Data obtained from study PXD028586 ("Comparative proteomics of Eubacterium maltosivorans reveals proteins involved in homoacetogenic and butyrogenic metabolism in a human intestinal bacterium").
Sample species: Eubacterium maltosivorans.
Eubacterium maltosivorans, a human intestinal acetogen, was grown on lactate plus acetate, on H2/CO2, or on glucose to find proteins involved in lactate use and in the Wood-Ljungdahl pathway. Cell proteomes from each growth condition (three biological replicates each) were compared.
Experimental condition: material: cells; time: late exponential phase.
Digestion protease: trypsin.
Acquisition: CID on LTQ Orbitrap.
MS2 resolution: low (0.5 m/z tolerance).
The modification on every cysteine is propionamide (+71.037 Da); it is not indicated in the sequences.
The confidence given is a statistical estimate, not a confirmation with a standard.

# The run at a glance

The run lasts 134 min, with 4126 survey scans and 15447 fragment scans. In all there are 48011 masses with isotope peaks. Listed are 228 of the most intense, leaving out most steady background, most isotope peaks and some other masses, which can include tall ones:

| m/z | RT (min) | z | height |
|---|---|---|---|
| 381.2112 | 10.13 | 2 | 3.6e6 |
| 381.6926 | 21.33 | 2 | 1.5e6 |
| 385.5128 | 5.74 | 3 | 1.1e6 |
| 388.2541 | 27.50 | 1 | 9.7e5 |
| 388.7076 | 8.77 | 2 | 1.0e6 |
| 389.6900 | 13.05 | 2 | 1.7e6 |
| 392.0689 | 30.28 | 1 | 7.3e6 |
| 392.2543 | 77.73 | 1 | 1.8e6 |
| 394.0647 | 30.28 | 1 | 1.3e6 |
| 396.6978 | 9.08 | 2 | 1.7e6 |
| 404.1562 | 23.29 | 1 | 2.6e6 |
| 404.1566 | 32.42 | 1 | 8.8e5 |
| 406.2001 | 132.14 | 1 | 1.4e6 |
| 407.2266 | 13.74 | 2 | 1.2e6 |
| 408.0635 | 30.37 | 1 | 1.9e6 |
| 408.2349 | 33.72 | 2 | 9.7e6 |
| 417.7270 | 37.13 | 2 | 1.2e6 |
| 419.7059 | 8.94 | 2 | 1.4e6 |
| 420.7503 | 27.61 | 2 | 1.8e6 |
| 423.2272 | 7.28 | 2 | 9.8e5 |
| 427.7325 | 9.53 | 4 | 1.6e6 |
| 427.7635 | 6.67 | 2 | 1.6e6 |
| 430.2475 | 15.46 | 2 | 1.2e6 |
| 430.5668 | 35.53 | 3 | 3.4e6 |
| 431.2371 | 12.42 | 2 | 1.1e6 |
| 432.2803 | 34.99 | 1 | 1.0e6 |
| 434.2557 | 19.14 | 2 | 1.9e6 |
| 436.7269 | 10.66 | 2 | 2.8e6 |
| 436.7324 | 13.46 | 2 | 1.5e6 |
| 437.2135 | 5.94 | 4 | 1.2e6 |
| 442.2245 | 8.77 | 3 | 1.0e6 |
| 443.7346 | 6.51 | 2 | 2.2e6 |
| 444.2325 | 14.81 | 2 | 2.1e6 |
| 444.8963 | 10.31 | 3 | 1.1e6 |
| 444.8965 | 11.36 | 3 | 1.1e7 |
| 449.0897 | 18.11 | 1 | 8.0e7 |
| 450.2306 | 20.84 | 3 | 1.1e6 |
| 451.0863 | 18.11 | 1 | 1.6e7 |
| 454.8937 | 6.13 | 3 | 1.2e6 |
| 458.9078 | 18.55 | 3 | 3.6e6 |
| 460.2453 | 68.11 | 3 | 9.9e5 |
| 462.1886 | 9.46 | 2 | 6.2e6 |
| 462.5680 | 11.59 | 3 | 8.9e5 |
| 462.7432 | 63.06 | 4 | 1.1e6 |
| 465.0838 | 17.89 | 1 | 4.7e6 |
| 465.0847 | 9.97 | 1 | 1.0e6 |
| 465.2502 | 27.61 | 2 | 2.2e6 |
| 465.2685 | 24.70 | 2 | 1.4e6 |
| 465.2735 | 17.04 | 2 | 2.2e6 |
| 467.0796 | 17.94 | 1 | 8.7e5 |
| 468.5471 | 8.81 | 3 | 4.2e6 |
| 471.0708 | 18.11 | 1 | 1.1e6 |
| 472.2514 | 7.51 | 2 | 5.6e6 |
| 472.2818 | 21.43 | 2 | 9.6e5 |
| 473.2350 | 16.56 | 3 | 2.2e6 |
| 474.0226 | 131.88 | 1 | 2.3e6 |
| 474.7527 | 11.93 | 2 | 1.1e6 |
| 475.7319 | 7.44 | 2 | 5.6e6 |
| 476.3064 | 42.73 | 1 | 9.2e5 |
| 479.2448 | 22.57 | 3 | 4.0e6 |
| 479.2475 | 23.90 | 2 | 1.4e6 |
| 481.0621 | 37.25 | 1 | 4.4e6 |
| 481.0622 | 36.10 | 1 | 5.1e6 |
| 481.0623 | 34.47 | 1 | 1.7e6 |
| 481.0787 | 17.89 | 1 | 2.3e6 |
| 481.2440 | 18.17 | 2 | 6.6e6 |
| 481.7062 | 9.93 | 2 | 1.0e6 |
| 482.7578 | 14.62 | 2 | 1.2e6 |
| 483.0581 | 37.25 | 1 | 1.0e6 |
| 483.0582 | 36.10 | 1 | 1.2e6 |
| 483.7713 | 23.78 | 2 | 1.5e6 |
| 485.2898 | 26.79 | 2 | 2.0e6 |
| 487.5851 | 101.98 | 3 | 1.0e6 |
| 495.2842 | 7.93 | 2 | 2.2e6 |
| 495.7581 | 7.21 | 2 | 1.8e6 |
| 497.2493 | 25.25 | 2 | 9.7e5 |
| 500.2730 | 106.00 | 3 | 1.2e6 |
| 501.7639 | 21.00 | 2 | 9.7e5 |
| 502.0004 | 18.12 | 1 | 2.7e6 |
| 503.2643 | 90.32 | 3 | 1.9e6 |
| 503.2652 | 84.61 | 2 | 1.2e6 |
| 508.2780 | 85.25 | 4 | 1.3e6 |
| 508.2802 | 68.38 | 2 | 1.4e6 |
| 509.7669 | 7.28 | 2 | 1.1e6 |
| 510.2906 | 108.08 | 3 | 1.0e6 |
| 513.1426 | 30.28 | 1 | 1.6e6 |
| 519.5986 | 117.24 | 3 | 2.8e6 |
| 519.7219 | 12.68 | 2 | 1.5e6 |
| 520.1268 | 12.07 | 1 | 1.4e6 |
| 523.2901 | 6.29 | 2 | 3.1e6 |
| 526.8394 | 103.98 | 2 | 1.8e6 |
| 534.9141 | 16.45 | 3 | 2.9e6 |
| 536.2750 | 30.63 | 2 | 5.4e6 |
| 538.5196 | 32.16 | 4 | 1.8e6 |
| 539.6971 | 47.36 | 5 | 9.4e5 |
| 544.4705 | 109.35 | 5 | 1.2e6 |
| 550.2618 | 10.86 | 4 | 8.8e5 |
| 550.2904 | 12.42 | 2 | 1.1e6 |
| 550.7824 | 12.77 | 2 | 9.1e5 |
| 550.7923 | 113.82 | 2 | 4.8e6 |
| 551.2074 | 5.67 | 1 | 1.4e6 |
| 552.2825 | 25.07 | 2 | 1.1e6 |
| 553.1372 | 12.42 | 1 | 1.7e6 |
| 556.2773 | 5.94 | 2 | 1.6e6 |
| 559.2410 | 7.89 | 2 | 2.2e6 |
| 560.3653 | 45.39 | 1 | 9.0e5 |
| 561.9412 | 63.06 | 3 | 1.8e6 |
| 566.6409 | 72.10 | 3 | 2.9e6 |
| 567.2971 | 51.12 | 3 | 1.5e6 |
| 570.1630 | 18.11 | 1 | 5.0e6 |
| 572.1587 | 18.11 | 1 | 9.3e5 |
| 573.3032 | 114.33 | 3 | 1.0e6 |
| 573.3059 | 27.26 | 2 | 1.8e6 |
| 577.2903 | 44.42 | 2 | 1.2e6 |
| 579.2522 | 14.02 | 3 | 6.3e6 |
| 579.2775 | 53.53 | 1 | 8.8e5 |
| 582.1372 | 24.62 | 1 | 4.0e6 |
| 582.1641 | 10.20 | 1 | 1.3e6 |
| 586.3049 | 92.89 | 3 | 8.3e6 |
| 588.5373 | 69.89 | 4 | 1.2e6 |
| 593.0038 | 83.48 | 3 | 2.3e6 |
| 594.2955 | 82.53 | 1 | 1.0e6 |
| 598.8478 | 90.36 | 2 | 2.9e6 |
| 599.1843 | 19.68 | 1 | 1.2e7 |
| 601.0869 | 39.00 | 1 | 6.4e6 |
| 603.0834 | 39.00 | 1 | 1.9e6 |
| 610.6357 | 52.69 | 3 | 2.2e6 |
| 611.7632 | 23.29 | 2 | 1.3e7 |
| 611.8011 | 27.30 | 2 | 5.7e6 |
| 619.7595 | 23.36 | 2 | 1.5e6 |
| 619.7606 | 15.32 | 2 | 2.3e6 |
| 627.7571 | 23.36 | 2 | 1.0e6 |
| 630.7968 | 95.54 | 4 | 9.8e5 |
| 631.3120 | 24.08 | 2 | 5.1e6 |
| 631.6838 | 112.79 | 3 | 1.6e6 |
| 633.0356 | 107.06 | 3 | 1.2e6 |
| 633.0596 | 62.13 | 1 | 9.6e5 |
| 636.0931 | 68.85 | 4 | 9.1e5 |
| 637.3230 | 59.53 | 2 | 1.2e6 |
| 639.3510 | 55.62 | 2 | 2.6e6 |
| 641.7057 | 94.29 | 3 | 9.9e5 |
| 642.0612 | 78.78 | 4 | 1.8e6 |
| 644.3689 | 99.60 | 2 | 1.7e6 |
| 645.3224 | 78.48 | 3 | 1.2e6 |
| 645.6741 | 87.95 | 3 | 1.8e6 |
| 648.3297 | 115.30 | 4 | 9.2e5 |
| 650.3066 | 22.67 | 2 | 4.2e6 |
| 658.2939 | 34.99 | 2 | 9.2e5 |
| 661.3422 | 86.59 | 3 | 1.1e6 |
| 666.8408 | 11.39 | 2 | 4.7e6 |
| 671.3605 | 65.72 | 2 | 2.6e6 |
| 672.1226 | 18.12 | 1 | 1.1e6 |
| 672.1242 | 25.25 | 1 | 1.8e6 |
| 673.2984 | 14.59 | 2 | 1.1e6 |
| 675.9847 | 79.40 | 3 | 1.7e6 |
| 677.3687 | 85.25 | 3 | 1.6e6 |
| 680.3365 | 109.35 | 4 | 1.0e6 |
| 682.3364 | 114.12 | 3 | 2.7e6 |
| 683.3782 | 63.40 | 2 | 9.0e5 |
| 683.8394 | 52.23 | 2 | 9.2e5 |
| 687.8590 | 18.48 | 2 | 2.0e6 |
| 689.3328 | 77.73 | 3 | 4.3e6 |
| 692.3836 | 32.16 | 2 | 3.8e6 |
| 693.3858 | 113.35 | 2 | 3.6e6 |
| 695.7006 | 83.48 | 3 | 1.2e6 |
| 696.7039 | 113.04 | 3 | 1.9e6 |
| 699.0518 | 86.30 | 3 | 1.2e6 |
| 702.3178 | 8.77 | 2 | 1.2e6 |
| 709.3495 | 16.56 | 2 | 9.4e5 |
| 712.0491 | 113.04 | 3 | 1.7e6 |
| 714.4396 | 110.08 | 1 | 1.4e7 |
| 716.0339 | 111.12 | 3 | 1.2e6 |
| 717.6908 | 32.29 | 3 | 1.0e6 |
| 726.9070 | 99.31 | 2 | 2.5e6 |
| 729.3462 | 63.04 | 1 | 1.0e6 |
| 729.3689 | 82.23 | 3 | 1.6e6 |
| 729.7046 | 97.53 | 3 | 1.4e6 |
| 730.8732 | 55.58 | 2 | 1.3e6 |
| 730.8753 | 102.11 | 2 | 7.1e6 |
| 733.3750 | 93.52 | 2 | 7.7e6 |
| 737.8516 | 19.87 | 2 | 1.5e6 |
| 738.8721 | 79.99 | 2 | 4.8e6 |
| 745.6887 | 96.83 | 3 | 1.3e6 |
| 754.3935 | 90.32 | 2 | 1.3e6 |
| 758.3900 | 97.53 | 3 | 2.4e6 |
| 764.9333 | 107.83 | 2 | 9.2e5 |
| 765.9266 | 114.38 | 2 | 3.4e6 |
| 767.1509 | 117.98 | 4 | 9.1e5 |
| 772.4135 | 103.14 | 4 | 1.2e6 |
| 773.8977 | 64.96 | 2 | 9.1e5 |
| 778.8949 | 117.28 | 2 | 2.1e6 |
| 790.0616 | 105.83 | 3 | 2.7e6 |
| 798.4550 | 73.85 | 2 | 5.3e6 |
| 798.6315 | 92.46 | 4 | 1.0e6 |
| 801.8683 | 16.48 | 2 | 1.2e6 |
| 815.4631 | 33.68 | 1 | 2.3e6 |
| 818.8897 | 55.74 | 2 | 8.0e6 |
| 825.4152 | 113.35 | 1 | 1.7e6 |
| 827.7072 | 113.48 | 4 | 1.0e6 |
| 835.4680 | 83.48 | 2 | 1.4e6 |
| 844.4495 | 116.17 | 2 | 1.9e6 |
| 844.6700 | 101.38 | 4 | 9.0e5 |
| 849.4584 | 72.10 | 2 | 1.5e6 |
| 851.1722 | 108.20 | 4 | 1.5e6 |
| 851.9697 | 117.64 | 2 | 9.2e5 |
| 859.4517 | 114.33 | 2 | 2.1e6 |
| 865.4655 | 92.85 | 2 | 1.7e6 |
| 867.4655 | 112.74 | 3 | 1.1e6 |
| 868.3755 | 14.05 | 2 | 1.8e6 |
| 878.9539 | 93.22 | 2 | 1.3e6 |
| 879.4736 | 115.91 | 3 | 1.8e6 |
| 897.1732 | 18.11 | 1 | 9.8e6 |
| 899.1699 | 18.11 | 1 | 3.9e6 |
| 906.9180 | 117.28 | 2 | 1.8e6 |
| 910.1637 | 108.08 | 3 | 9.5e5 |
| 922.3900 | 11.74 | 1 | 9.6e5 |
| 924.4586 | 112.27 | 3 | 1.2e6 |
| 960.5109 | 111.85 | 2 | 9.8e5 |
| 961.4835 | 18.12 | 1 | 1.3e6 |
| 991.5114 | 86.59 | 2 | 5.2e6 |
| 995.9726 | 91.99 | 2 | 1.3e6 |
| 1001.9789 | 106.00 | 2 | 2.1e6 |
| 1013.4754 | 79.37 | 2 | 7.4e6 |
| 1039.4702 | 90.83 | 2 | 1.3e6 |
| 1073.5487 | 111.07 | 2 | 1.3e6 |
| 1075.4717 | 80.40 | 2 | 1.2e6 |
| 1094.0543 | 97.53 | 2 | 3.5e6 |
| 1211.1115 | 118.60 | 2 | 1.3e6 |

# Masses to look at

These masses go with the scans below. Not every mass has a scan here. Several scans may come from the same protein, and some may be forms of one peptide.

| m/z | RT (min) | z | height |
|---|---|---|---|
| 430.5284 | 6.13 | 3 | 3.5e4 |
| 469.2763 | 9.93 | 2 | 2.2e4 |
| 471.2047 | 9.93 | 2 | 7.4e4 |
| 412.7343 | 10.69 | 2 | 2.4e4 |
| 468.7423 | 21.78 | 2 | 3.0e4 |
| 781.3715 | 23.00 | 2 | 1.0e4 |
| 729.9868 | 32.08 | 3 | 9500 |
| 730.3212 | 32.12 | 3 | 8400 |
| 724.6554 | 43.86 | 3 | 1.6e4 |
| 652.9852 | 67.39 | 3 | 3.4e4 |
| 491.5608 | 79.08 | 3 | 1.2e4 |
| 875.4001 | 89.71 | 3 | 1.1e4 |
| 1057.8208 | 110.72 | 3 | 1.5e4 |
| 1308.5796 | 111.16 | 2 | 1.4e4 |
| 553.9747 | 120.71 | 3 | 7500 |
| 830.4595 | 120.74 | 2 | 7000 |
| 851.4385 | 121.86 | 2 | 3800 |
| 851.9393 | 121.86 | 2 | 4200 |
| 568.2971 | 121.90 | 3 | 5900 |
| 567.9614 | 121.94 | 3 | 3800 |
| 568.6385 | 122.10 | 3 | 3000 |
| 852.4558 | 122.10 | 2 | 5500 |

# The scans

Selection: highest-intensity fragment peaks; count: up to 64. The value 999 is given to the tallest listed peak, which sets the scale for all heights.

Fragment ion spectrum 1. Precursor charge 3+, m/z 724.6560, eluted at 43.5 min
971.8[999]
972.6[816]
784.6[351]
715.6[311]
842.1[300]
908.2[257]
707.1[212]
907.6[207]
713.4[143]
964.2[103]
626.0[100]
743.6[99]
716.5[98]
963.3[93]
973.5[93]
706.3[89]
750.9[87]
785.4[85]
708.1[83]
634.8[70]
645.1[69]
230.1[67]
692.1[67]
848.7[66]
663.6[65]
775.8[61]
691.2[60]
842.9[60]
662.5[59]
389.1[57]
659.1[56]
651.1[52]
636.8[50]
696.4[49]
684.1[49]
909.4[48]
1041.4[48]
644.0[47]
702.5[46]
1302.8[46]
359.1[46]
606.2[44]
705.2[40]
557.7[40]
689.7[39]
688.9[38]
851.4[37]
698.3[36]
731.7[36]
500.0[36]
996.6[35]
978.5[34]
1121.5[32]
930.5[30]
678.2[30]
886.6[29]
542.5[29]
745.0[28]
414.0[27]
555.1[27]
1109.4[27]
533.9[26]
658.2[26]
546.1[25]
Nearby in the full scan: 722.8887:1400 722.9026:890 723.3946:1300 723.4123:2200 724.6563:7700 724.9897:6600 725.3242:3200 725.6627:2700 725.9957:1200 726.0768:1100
Call: TQEMDGEASNDSTINEFKR (90%)
Peak labels:
971.8 y(17)++
784.6 y(14)++
842.1 y(15)++
907.6 y(7) or y(16)++
963.3 y(17)-H2O++ or y(17)-NH3++
645.1 b(6)-NH3
230.1 b(2)
359.1 b(3)
1109.4 y(9)

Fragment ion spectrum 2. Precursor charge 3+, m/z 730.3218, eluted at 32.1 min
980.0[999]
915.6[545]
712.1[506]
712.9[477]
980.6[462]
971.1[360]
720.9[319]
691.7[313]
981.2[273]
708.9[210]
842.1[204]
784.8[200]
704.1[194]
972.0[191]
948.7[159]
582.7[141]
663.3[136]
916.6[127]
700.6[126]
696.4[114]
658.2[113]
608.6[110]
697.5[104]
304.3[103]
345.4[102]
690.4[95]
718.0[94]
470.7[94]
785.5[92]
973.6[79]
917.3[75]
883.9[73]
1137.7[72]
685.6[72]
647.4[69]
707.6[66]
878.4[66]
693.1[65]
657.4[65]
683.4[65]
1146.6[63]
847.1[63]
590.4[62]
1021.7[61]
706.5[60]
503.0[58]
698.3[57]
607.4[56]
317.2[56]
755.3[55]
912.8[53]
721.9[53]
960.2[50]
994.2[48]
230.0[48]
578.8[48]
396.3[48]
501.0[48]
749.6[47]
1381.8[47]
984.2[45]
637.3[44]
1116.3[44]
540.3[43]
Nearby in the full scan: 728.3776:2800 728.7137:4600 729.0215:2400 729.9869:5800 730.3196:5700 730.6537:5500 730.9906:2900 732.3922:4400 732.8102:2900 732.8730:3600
Call: TQEM[Oxidation]DGEASNDSTINEFKR selected as M+1 (85%); else something else (15%)
Peak labels:
980.0 y(17)++
915.6 y(16)++
971.1 y(17)-H2O++
691.7 b(13)++ or y(12)++
842.1 y(15)++
784.8 y(14)++
696.4 y(18)+++
878.4 b(8)
230.0 b(2)
1381.8 y(12)
540.3 b(10)++

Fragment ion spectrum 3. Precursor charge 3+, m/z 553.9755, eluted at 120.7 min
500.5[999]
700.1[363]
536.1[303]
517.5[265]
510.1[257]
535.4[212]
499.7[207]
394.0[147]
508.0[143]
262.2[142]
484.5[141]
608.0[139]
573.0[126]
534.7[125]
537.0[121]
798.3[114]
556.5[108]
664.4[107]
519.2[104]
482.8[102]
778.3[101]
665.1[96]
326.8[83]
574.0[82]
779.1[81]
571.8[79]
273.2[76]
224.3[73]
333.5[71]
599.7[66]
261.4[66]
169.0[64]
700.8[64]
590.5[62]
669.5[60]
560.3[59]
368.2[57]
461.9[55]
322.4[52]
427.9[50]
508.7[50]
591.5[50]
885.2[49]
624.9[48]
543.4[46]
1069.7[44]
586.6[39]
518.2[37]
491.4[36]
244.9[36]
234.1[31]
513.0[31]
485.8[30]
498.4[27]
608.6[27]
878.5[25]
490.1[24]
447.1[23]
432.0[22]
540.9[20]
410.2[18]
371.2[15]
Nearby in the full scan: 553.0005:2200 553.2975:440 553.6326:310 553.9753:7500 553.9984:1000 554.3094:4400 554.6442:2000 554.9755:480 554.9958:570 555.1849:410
Call: NFALADEIRDALLAK (99%)
Peak labels:
700.1 y(13)++
394.0 y(7)++
262.2 b(2)
608.0 y(11)++
664.4 y(12)++
234.1 a(2)
498.4 y(5)-NH3

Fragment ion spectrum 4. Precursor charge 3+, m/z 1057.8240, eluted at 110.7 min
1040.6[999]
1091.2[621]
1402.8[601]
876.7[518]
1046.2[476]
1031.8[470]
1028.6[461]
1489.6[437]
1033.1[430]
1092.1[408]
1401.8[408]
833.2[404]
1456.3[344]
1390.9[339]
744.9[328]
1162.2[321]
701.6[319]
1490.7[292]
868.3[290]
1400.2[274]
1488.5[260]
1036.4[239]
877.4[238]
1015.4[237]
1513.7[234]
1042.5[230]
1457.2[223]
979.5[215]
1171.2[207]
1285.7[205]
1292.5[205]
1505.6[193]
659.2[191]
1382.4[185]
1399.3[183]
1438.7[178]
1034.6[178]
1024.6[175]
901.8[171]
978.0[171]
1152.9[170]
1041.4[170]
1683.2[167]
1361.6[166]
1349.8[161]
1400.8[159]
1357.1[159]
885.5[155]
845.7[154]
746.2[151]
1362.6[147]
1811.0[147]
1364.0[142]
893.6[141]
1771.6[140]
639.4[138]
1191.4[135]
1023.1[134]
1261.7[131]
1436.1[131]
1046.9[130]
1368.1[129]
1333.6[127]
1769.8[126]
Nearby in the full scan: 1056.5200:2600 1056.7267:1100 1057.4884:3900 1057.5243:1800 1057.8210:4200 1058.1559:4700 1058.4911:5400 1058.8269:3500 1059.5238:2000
Call: AYDHDEGLNTGGMGTYSPNVLFDN[Deamidated]EVLNK (35%); else AYDHDEGLNTGGMGTYSPNVLFDNEVLN[Deamidated]K (25%); else something else (40%)
The peaks do not settle the modification site.
Peak labels under the best match:
1040.6 b(20)++
1402.8 y(12)
1028.6 y(19)++
1489.6 y(13)
1456.3 b(27)++
1490.7 y(13) M+1
877.4 y(15)++
1015.4 b(9)
979.5 y(8)
1285.7 b(24)++ or y(24)++
1361.6 b(13)
885.5 b(17)++
1362.6 b(13) M+1
1191.4 y(10)
1769.8 b(17)

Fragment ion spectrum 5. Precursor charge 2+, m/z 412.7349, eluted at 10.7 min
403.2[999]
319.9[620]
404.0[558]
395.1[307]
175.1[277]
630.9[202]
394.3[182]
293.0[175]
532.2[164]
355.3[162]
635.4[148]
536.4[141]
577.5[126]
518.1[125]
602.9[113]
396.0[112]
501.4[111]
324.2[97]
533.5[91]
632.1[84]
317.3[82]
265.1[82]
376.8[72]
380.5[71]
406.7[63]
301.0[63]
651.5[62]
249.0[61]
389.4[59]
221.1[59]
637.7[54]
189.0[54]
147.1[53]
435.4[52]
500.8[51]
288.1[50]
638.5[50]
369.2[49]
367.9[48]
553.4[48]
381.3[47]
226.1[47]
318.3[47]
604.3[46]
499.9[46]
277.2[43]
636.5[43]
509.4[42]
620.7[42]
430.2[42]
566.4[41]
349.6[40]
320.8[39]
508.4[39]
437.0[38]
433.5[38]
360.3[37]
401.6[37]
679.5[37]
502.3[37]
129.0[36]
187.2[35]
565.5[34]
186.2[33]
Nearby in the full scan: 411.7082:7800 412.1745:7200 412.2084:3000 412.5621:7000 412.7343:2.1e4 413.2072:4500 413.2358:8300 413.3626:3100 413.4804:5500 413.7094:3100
Call: DAHAIIGK (99%)
Peak labels:
403.2 parent-H2O++
319.9 y(6)++
395.1 b(4)
355.3 y(7)++
396.0 b(4) M+1
501.4 y(5)
324.2 b(3)
317.3 y(3)
147.1 y(1)
508.4 b(5)
502.3 y(5) M+1
186.2 y(2)-H2O

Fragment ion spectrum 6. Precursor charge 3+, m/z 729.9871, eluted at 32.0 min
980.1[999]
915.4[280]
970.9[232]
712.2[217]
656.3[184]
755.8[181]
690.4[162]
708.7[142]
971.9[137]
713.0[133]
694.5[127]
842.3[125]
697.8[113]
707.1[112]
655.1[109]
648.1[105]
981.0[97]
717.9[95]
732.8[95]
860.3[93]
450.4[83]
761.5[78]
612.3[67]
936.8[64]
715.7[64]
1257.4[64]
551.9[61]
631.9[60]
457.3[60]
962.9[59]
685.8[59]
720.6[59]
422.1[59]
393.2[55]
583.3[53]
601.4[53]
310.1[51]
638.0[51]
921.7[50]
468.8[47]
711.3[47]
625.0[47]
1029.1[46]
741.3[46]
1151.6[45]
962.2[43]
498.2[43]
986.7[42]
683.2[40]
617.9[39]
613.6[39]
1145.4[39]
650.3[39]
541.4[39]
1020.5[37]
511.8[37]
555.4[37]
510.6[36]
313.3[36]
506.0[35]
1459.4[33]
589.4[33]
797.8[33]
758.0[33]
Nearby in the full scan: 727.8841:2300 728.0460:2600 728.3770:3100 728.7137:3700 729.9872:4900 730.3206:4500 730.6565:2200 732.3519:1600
Call: TQEM[Oxidation]DGEASNDSTINEFKR (99%)
Peak labels:
980.1 y(17)++
915.4 y(16)++
970.9 y(17)-H2O++
656.3 y(11)++
755.8 y(13)++
690.4 y(18)-H2O+++
842.3 y(15)++
860.3 b(8)-H2O
450.4 y(3)
612.3 y(10)++
555.4 y(9)++
506.0 b(4)

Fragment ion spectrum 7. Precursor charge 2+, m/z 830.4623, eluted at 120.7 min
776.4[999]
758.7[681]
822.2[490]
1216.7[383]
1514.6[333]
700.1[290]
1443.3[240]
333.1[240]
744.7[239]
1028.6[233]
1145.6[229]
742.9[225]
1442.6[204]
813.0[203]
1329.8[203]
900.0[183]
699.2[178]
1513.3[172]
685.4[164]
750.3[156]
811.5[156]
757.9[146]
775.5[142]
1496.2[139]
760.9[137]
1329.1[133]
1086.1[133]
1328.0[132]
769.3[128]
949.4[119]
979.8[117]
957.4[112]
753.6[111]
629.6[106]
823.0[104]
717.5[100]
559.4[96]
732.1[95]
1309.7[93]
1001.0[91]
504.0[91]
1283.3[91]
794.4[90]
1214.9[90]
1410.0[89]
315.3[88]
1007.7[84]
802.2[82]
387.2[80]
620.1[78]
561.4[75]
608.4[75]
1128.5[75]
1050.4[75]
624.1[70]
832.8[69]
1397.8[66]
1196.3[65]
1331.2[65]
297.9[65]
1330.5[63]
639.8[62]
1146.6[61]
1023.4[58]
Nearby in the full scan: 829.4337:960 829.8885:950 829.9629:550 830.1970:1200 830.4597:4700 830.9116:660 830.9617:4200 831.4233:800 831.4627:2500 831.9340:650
Call: NFALADEIRDALLAK (99%)
Peak labels:
1216.7 b(11)
700.1 y(13)++
333.1 b(3)
1028.6 y(9)
1145.6 b(10)
1329.8 b(12)
1329.1 y(12) M+1
1328.0 y(12)
1309.7 y(12)-H2O
1214.9 y(11)
315.3 b(3)-H2O
1128.5 b(10)-NH3
1146.6 b(10) M+1

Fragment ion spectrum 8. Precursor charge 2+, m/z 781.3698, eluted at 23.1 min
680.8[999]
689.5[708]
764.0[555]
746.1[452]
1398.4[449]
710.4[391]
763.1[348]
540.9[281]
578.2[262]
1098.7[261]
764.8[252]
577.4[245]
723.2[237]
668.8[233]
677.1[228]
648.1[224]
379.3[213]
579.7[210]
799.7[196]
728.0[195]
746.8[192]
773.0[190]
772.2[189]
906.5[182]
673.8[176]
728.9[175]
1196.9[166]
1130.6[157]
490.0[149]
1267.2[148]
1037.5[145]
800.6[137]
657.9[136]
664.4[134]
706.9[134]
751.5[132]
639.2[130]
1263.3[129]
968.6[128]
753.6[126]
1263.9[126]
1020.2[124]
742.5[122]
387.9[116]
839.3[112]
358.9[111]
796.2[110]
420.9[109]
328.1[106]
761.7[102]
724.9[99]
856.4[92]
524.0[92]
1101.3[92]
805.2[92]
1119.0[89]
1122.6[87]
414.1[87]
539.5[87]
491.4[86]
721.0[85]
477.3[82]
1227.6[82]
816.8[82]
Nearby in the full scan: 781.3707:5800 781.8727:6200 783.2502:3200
Call: ALNENNAEESTEIK (99%)
Peak labels:
689.5 y(12)++
746.1 y(13)++
577.4 y(5)
772.2 parent-H2O++
906.5 y(8)
490.0 y(4)
639.2 b(6)-NH3
839.3 b(8)-NH3
856.4 b(8)

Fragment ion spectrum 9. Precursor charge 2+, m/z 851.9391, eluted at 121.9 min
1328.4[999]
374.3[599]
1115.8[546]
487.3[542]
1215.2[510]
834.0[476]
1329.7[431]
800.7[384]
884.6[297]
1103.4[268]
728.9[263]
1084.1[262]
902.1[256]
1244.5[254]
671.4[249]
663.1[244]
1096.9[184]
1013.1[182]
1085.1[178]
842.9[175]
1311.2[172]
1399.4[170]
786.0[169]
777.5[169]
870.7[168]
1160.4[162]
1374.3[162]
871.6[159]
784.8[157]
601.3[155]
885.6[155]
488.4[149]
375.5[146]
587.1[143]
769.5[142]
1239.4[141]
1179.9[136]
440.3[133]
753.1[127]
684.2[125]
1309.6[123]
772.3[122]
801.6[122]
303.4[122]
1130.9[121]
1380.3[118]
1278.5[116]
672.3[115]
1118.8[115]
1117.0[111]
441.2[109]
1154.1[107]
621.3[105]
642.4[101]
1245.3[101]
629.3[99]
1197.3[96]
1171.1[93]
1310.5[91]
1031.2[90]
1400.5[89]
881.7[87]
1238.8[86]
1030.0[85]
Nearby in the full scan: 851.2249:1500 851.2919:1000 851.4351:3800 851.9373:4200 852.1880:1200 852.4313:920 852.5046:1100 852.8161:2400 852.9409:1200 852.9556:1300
Call: ETNLESEVEALIAQR selected as M+1 (99%)
Peak labels:
1328.4 b(12)
374.3 y(3)
1115.8 y(10)
487.3 y(4)
1215.2 b(11)
800.7 y(7)
1244.5 y(11)
671.4 y(6)
1399.4 b(13)
488.4 y(4) M+1
375.5 y(3) M+1
587.1 b(5)
440.3 b(4)-H2O
801.6 y(7) M+1
672.3 y(6) M+1
1400.5 b(13) M+1

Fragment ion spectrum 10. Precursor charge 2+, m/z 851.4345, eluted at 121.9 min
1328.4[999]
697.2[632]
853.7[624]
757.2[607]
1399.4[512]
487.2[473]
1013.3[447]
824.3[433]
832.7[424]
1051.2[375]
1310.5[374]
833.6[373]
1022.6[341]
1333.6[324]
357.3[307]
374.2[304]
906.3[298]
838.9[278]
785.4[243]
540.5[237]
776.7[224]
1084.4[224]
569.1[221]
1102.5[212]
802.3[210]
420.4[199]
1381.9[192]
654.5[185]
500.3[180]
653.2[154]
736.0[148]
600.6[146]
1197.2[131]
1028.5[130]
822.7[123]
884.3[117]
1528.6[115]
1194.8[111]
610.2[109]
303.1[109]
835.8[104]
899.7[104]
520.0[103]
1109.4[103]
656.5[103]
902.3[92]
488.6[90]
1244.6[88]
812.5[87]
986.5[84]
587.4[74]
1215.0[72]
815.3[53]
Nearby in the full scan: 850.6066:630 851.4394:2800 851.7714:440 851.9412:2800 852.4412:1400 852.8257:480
Call: ETNLESEVEALIAQR (99%)
Peak labels:
487.2 y(4)
1013.3 b(9)-H2O
1310.5 b(12)-H2O
374.2 y(3)
1084.4 b(10)-H2O
569.1 b(5)-H2O
1102.5 b(10)
1028.5 y(9)
884.3 b(8)-H2O
303.1 y(2)
902.3 b(8)
1244.6 y(11)
587.4 b(5)

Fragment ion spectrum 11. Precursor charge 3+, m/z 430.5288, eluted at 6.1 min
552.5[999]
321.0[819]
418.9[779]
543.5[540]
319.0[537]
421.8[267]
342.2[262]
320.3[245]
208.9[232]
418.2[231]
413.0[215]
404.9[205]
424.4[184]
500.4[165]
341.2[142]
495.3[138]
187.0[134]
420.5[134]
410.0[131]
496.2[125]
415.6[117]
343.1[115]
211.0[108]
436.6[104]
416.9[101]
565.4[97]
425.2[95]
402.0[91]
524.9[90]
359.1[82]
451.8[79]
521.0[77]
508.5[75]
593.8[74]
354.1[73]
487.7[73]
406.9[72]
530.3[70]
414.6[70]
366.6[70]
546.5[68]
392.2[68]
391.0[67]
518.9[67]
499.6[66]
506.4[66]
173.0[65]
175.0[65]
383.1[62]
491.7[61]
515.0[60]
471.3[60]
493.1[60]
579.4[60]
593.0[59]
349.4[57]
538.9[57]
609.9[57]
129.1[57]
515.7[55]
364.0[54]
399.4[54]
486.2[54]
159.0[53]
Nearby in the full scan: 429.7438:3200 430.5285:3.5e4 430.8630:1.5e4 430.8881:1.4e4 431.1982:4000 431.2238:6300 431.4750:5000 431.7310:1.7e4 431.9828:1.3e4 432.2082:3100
Call: DANSHLSESSSR (99%)
Peak labels:
552.5 y(10)++
418.9 b(8)-H2O++
543.5 y(10)-H2O++
418.2 y(4)-H2O
495.3 y(9)++
187.0 b(2)
565.4 y(5)
451.8 y(8)++
159.0 a(2)

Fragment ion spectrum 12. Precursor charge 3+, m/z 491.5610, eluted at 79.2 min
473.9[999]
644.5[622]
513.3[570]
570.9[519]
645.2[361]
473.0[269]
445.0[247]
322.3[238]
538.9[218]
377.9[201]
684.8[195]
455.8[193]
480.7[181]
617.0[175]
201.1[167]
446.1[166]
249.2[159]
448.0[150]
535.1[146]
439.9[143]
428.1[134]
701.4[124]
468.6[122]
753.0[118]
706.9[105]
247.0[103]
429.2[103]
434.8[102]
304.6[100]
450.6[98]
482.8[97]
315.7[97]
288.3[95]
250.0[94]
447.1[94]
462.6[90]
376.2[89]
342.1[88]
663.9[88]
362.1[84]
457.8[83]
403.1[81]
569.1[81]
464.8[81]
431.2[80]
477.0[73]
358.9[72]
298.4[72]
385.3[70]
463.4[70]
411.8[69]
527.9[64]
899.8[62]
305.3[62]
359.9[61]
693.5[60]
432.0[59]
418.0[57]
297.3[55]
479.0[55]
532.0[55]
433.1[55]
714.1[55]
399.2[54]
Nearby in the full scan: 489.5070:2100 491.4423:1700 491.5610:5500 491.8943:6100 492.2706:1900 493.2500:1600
Call: ANFDFDDFPKEK (85%); else something else (15%)
Peak labels:
644.5 y(10)++
513.3 y(8)++
570.9 y(9)++
448.0 b(4)
439.9 y(7)++
701.4 y(11)++
663.9 b(11)++
305.3 a(3)

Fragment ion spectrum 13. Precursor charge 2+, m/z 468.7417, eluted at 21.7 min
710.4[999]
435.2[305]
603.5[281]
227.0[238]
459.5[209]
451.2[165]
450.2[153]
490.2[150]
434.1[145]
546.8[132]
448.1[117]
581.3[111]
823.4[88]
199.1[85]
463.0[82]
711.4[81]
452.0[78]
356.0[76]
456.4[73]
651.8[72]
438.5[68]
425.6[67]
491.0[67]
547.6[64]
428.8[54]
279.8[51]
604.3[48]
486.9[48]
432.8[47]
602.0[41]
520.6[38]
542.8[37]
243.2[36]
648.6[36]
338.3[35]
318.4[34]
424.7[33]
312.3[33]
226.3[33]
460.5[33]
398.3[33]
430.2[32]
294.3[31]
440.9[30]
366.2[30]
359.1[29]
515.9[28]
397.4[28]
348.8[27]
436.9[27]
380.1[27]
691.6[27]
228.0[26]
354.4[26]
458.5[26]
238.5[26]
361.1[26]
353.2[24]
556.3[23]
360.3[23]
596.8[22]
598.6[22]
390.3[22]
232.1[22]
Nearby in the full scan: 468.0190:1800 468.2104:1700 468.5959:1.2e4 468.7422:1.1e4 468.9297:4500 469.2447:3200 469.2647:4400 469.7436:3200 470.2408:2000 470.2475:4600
Call: ILEENYR (98%)
Peak labels:
710.4 y(5)
435.2 y(3)-NH3
227.0 b(2)
459.5 parent-H2O++
434.1 y(3)-H2O
581.3 y(4) or b(5)-H2O
823.4 y(6)
199.1 a(2)
711.4 y(5) M+1

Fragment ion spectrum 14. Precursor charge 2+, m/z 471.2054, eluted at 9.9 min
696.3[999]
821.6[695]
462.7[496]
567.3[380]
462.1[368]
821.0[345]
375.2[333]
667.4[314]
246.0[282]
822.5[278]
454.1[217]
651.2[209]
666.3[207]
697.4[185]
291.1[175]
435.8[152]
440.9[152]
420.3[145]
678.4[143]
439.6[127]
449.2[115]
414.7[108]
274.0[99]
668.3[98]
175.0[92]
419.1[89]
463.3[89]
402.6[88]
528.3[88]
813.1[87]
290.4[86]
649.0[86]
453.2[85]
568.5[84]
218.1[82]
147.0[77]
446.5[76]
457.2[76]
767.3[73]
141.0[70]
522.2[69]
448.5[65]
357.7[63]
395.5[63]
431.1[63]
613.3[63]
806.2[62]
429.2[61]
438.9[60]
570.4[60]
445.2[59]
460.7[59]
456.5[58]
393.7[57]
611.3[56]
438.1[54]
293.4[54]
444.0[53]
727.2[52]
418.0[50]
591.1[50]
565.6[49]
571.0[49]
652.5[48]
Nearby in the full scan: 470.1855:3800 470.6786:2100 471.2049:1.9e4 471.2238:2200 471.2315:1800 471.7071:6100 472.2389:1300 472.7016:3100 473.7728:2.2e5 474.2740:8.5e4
Call: CAEFEGSK (99%)
Peak labels:
696.3 y(6)
567.3 y(5)
462.1 parent-H2O++
375.2 b(3)
246.0 b(2)
651.2 b(5)
697.4 y(6) M+1
291.1 y(3)
420.3 y(4)
218.1 a(2)
522.2 b(4)

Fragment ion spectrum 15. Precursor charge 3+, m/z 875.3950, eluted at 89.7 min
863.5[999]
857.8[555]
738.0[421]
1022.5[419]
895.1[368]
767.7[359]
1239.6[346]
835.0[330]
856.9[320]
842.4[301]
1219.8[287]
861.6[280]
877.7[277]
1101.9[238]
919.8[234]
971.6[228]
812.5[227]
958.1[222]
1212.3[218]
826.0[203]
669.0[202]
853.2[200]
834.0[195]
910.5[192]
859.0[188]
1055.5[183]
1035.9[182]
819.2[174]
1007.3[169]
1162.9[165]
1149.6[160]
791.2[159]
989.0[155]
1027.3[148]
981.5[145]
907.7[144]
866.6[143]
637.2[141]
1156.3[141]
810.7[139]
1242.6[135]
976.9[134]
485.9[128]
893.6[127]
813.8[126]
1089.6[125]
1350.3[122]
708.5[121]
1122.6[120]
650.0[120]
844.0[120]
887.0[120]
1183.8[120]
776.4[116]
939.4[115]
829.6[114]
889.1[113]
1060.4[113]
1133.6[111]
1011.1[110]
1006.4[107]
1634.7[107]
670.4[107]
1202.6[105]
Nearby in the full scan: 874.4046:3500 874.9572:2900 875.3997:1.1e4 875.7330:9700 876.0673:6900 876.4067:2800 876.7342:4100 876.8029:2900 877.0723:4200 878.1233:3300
Call: NAPIQESDHGIEMEYVEGTTFEK (90%)
Peak labels:
857.8 b(15)++
767.7 b(14)-H2O++ or b(14)-NH3++
1239.6 b(22)++
1101.9 b(20)++
910.5 y(8)
1055.5 y(9)-H2O
907.7 b(16)++
776.4 b(14)++
1202.6 y(10)

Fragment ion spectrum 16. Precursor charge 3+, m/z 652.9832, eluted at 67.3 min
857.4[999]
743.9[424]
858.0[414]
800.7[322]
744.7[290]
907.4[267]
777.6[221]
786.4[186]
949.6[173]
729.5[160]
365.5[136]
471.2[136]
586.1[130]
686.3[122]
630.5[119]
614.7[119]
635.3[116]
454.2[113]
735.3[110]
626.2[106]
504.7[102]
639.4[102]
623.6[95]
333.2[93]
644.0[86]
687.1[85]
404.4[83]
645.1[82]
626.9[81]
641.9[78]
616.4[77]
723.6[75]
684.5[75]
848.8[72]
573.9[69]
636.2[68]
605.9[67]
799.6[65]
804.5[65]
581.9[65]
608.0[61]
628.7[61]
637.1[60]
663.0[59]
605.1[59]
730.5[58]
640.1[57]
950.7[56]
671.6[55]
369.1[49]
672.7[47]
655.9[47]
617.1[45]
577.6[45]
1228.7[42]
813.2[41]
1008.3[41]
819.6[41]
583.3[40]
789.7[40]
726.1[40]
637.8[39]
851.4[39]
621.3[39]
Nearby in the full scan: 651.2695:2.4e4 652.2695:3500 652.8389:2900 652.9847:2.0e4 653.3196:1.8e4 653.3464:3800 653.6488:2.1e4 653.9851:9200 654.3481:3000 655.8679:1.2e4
Call: SGVNIDADHVYGPDIAGTR (99%)
Peak labels:
857.4 y(16)++
743.9 y(14)++
800.7 y(15)++
907.4 y(17)++
777.6 b(15)++
786.4 y(8)
949.6 y(9)
729.5 y(7)
365.5 y(7)++
471.2 b(5)
586.1 b(6) or b(11)++
686.3 y(13)++
614.7 b(12)++
454.2 b(5)-NH3
504.7 b(10)++
639.4 b(7)-H2O
333.2 y(3)
404.4 y(4)
730.5 y(7) M+1
950.7 y(9) M+1
1228.7 b(12)
813.2 b(16)++

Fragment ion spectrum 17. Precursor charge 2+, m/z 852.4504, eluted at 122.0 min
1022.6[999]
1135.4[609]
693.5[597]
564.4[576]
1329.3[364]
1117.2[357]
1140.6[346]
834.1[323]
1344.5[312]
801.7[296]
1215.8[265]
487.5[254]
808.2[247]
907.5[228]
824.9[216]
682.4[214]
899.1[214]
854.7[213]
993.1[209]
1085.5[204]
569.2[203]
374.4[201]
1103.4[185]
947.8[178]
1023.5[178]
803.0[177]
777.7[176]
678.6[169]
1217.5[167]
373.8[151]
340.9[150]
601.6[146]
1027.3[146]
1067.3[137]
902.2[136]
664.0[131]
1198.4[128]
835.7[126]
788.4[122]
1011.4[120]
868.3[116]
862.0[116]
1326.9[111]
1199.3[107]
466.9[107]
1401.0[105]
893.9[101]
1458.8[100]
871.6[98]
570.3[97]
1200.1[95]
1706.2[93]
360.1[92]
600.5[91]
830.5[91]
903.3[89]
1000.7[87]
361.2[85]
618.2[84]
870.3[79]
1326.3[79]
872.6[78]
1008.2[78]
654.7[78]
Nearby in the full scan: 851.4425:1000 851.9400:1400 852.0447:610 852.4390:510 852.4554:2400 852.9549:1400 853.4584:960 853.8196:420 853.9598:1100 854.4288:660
Call: VIGADIIDTIEGFNAR (99%)
Peak labels:
1022.6 y(9)
1135.4 y(10)
693.5 y(6)
564.4 y(5)
1140.6 b(11)
1344.5 b(13)
907.5 y(8)
682.4 b(7)
569.2 b(6)
1023.5 y(9) M+1
803.0 y(15)++
788.4 y(7)-H2O
1011.4 b(10)
1458.8 b(14)
570.3 b(6) M+1
360.1 y(3)
870.3 a(9)
654.7 a(7)

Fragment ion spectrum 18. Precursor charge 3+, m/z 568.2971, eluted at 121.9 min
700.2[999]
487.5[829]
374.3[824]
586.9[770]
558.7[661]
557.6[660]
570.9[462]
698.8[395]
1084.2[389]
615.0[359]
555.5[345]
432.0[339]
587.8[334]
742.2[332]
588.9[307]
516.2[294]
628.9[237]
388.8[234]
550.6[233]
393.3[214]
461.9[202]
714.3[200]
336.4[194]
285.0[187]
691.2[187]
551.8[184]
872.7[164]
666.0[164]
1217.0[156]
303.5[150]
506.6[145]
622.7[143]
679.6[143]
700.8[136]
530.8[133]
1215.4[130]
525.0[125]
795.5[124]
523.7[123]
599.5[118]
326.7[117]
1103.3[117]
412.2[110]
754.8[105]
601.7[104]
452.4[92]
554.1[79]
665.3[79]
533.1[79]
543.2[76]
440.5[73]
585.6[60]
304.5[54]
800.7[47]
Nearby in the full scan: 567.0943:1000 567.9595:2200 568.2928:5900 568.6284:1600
Call: ETNLESEVEALIAQR selected as M+1 (98%)
Peak labels:
700.2 b(13)++
487.5 y(4)
374.3 y(3)
558.7 y(10)++
516.2 b(9)++
393.3 b(7)-H2O++
336.4 y(6)++
551.8 b(10)++
303.5 y(2)
622.7 y(11)++
679.6 y(12)++
599.5 b(11)-H2O++
800.7 y(7)

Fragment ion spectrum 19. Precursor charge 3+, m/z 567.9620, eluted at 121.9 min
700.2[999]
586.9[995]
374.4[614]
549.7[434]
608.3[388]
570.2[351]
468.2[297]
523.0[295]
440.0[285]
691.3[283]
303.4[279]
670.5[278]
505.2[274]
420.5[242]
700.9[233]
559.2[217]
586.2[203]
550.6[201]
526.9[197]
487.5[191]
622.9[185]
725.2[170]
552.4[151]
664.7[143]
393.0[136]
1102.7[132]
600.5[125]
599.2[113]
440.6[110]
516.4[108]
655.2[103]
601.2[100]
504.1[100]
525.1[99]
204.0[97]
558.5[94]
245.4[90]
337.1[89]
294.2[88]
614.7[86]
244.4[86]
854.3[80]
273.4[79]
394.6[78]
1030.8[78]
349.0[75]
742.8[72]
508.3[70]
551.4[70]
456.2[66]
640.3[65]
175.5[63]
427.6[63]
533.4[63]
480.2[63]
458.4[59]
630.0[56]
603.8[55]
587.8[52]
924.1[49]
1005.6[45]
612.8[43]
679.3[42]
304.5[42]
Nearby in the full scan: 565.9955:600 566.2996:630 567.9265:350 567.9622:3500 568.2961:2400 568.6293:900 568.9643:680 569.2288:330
Same neutral mass as scan 10, at another charge and at about the same time. Shared peaks include scan 10's b(10), y(2), y(3) and y(4).
Call: ETNLESEVEALIAQR (99%)
Peak labels:
700.2 b(13)++
374.4 y(3)
549.7 y(10)-H2O++
608.3 b(11)++
303.4 y(2)
487.5 y(4)
622.9 y(11)++
1102.7 b(10)
600.5 y(5)
516.4 b(9)++
558.5 y(10)++
244.4 y(4)++
175.5 y(1)
458.4 b(4)

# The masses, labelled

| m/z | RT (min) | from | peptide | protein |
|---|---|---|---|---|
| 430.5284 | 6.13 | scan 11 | DANSHLSESSSR | cysS |
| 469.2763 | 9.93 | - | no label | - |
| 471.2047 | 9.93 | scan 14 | CAEFEGSK | purD |
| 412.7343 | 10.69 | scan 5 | DAHAIIGK | argH |
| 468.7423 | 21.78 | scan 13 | ILEENYR | Methyltransferase domain-containing protein (A0A4P9CA13) |
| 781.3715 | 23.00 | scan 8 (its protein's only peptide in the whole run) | ALNENNAEESTEIK | YgeY family selenium metabolism-linked hydrolase (A0A2A5TGH4) (rests on one peptide) |
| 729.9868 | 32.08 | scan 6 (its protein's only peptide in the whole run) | TQEM[Oxidation]DGEASNDSTINEFKR | Entericidin EcnA/B family protein (A0A4P9C3I3) (rests on one peptide) |
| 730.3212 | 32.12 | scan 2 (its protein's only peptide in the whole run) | TQEM[Oxidation]DGEASNDSTINEFKR selected as M+1 | Entericidin EcnA/B family protein (A0A4P9C3I3) (rests on one peptide) |
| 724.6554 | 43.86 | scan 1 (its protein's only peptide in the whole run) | TQEMDGEASNDSTINEFKR | Entericidin EcnA/B family protein (A0A4P9C3I3) (rests on one peptide) |
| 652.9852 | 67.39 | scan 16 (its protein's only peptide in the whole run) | SGVNIDADHVYGPDIAGTR | HAD family hydrolase (A0A4P9CD64) (rests on one peptide) |
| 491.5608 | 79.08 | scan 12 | ANFDFDDFPKEK | Methyltransferase domain-containing protein (A0A4P9CA13) |
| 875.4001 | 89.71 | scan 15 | NAPIQESDHGIEMEYVEGTTFEK | Methyltransferase domain-containing protein (A0A4P9CA13) |
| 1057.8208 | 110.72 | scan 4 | AYDHDEGLNTGGMGTYSPNVLFDN[Deamidated]EVLNK (only a guess) | purD, if the peptide is right |
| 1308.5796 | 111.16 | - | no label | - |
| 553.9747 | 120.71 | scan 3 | NFALADEIRDALLAK | cysS |
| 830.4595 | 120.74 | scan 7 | NFALADEIRDALLAK | cysS |
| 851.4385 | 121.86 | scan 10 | ETNLESEVEALIAQR | cysS |
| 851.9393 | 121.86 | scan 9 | ETNLESEVEALIAQR selected as M+1 | cysS |
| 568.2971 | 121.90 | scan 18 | ETNLESEVEALIAQR selected as M+1 | cysS |
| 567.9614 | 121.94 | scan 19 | ETNLESEVEALIAQR | cysS |
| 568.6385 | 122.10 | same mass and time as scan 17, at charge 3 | VIGADIIDTIEGFNAR | Alcohol dehydrogenase (A0A4P9CBM2) |
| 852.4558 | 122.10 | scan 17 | VIGADIIDTIEGFNAR | Alcohol dehydrogenase (A0A4P9CBM2) |

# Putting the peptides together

- Scans 3, 7, 9, 10, 11, 18 and 19: 3 peptides of Cysteine--tRNA ligase (cysS, A0A4P9C7G6). These scans cover residues 377-388, 413-427 and 435-449 of its 465 residues.
- Scans 12, 13 and 15: 3 peptides of Methyltransferase domain-containing protein (CPZ25_009745, A0A4P9CA13). These scans cover residues 365-387, 705-711 and 1394-1405 of its 1697 residues.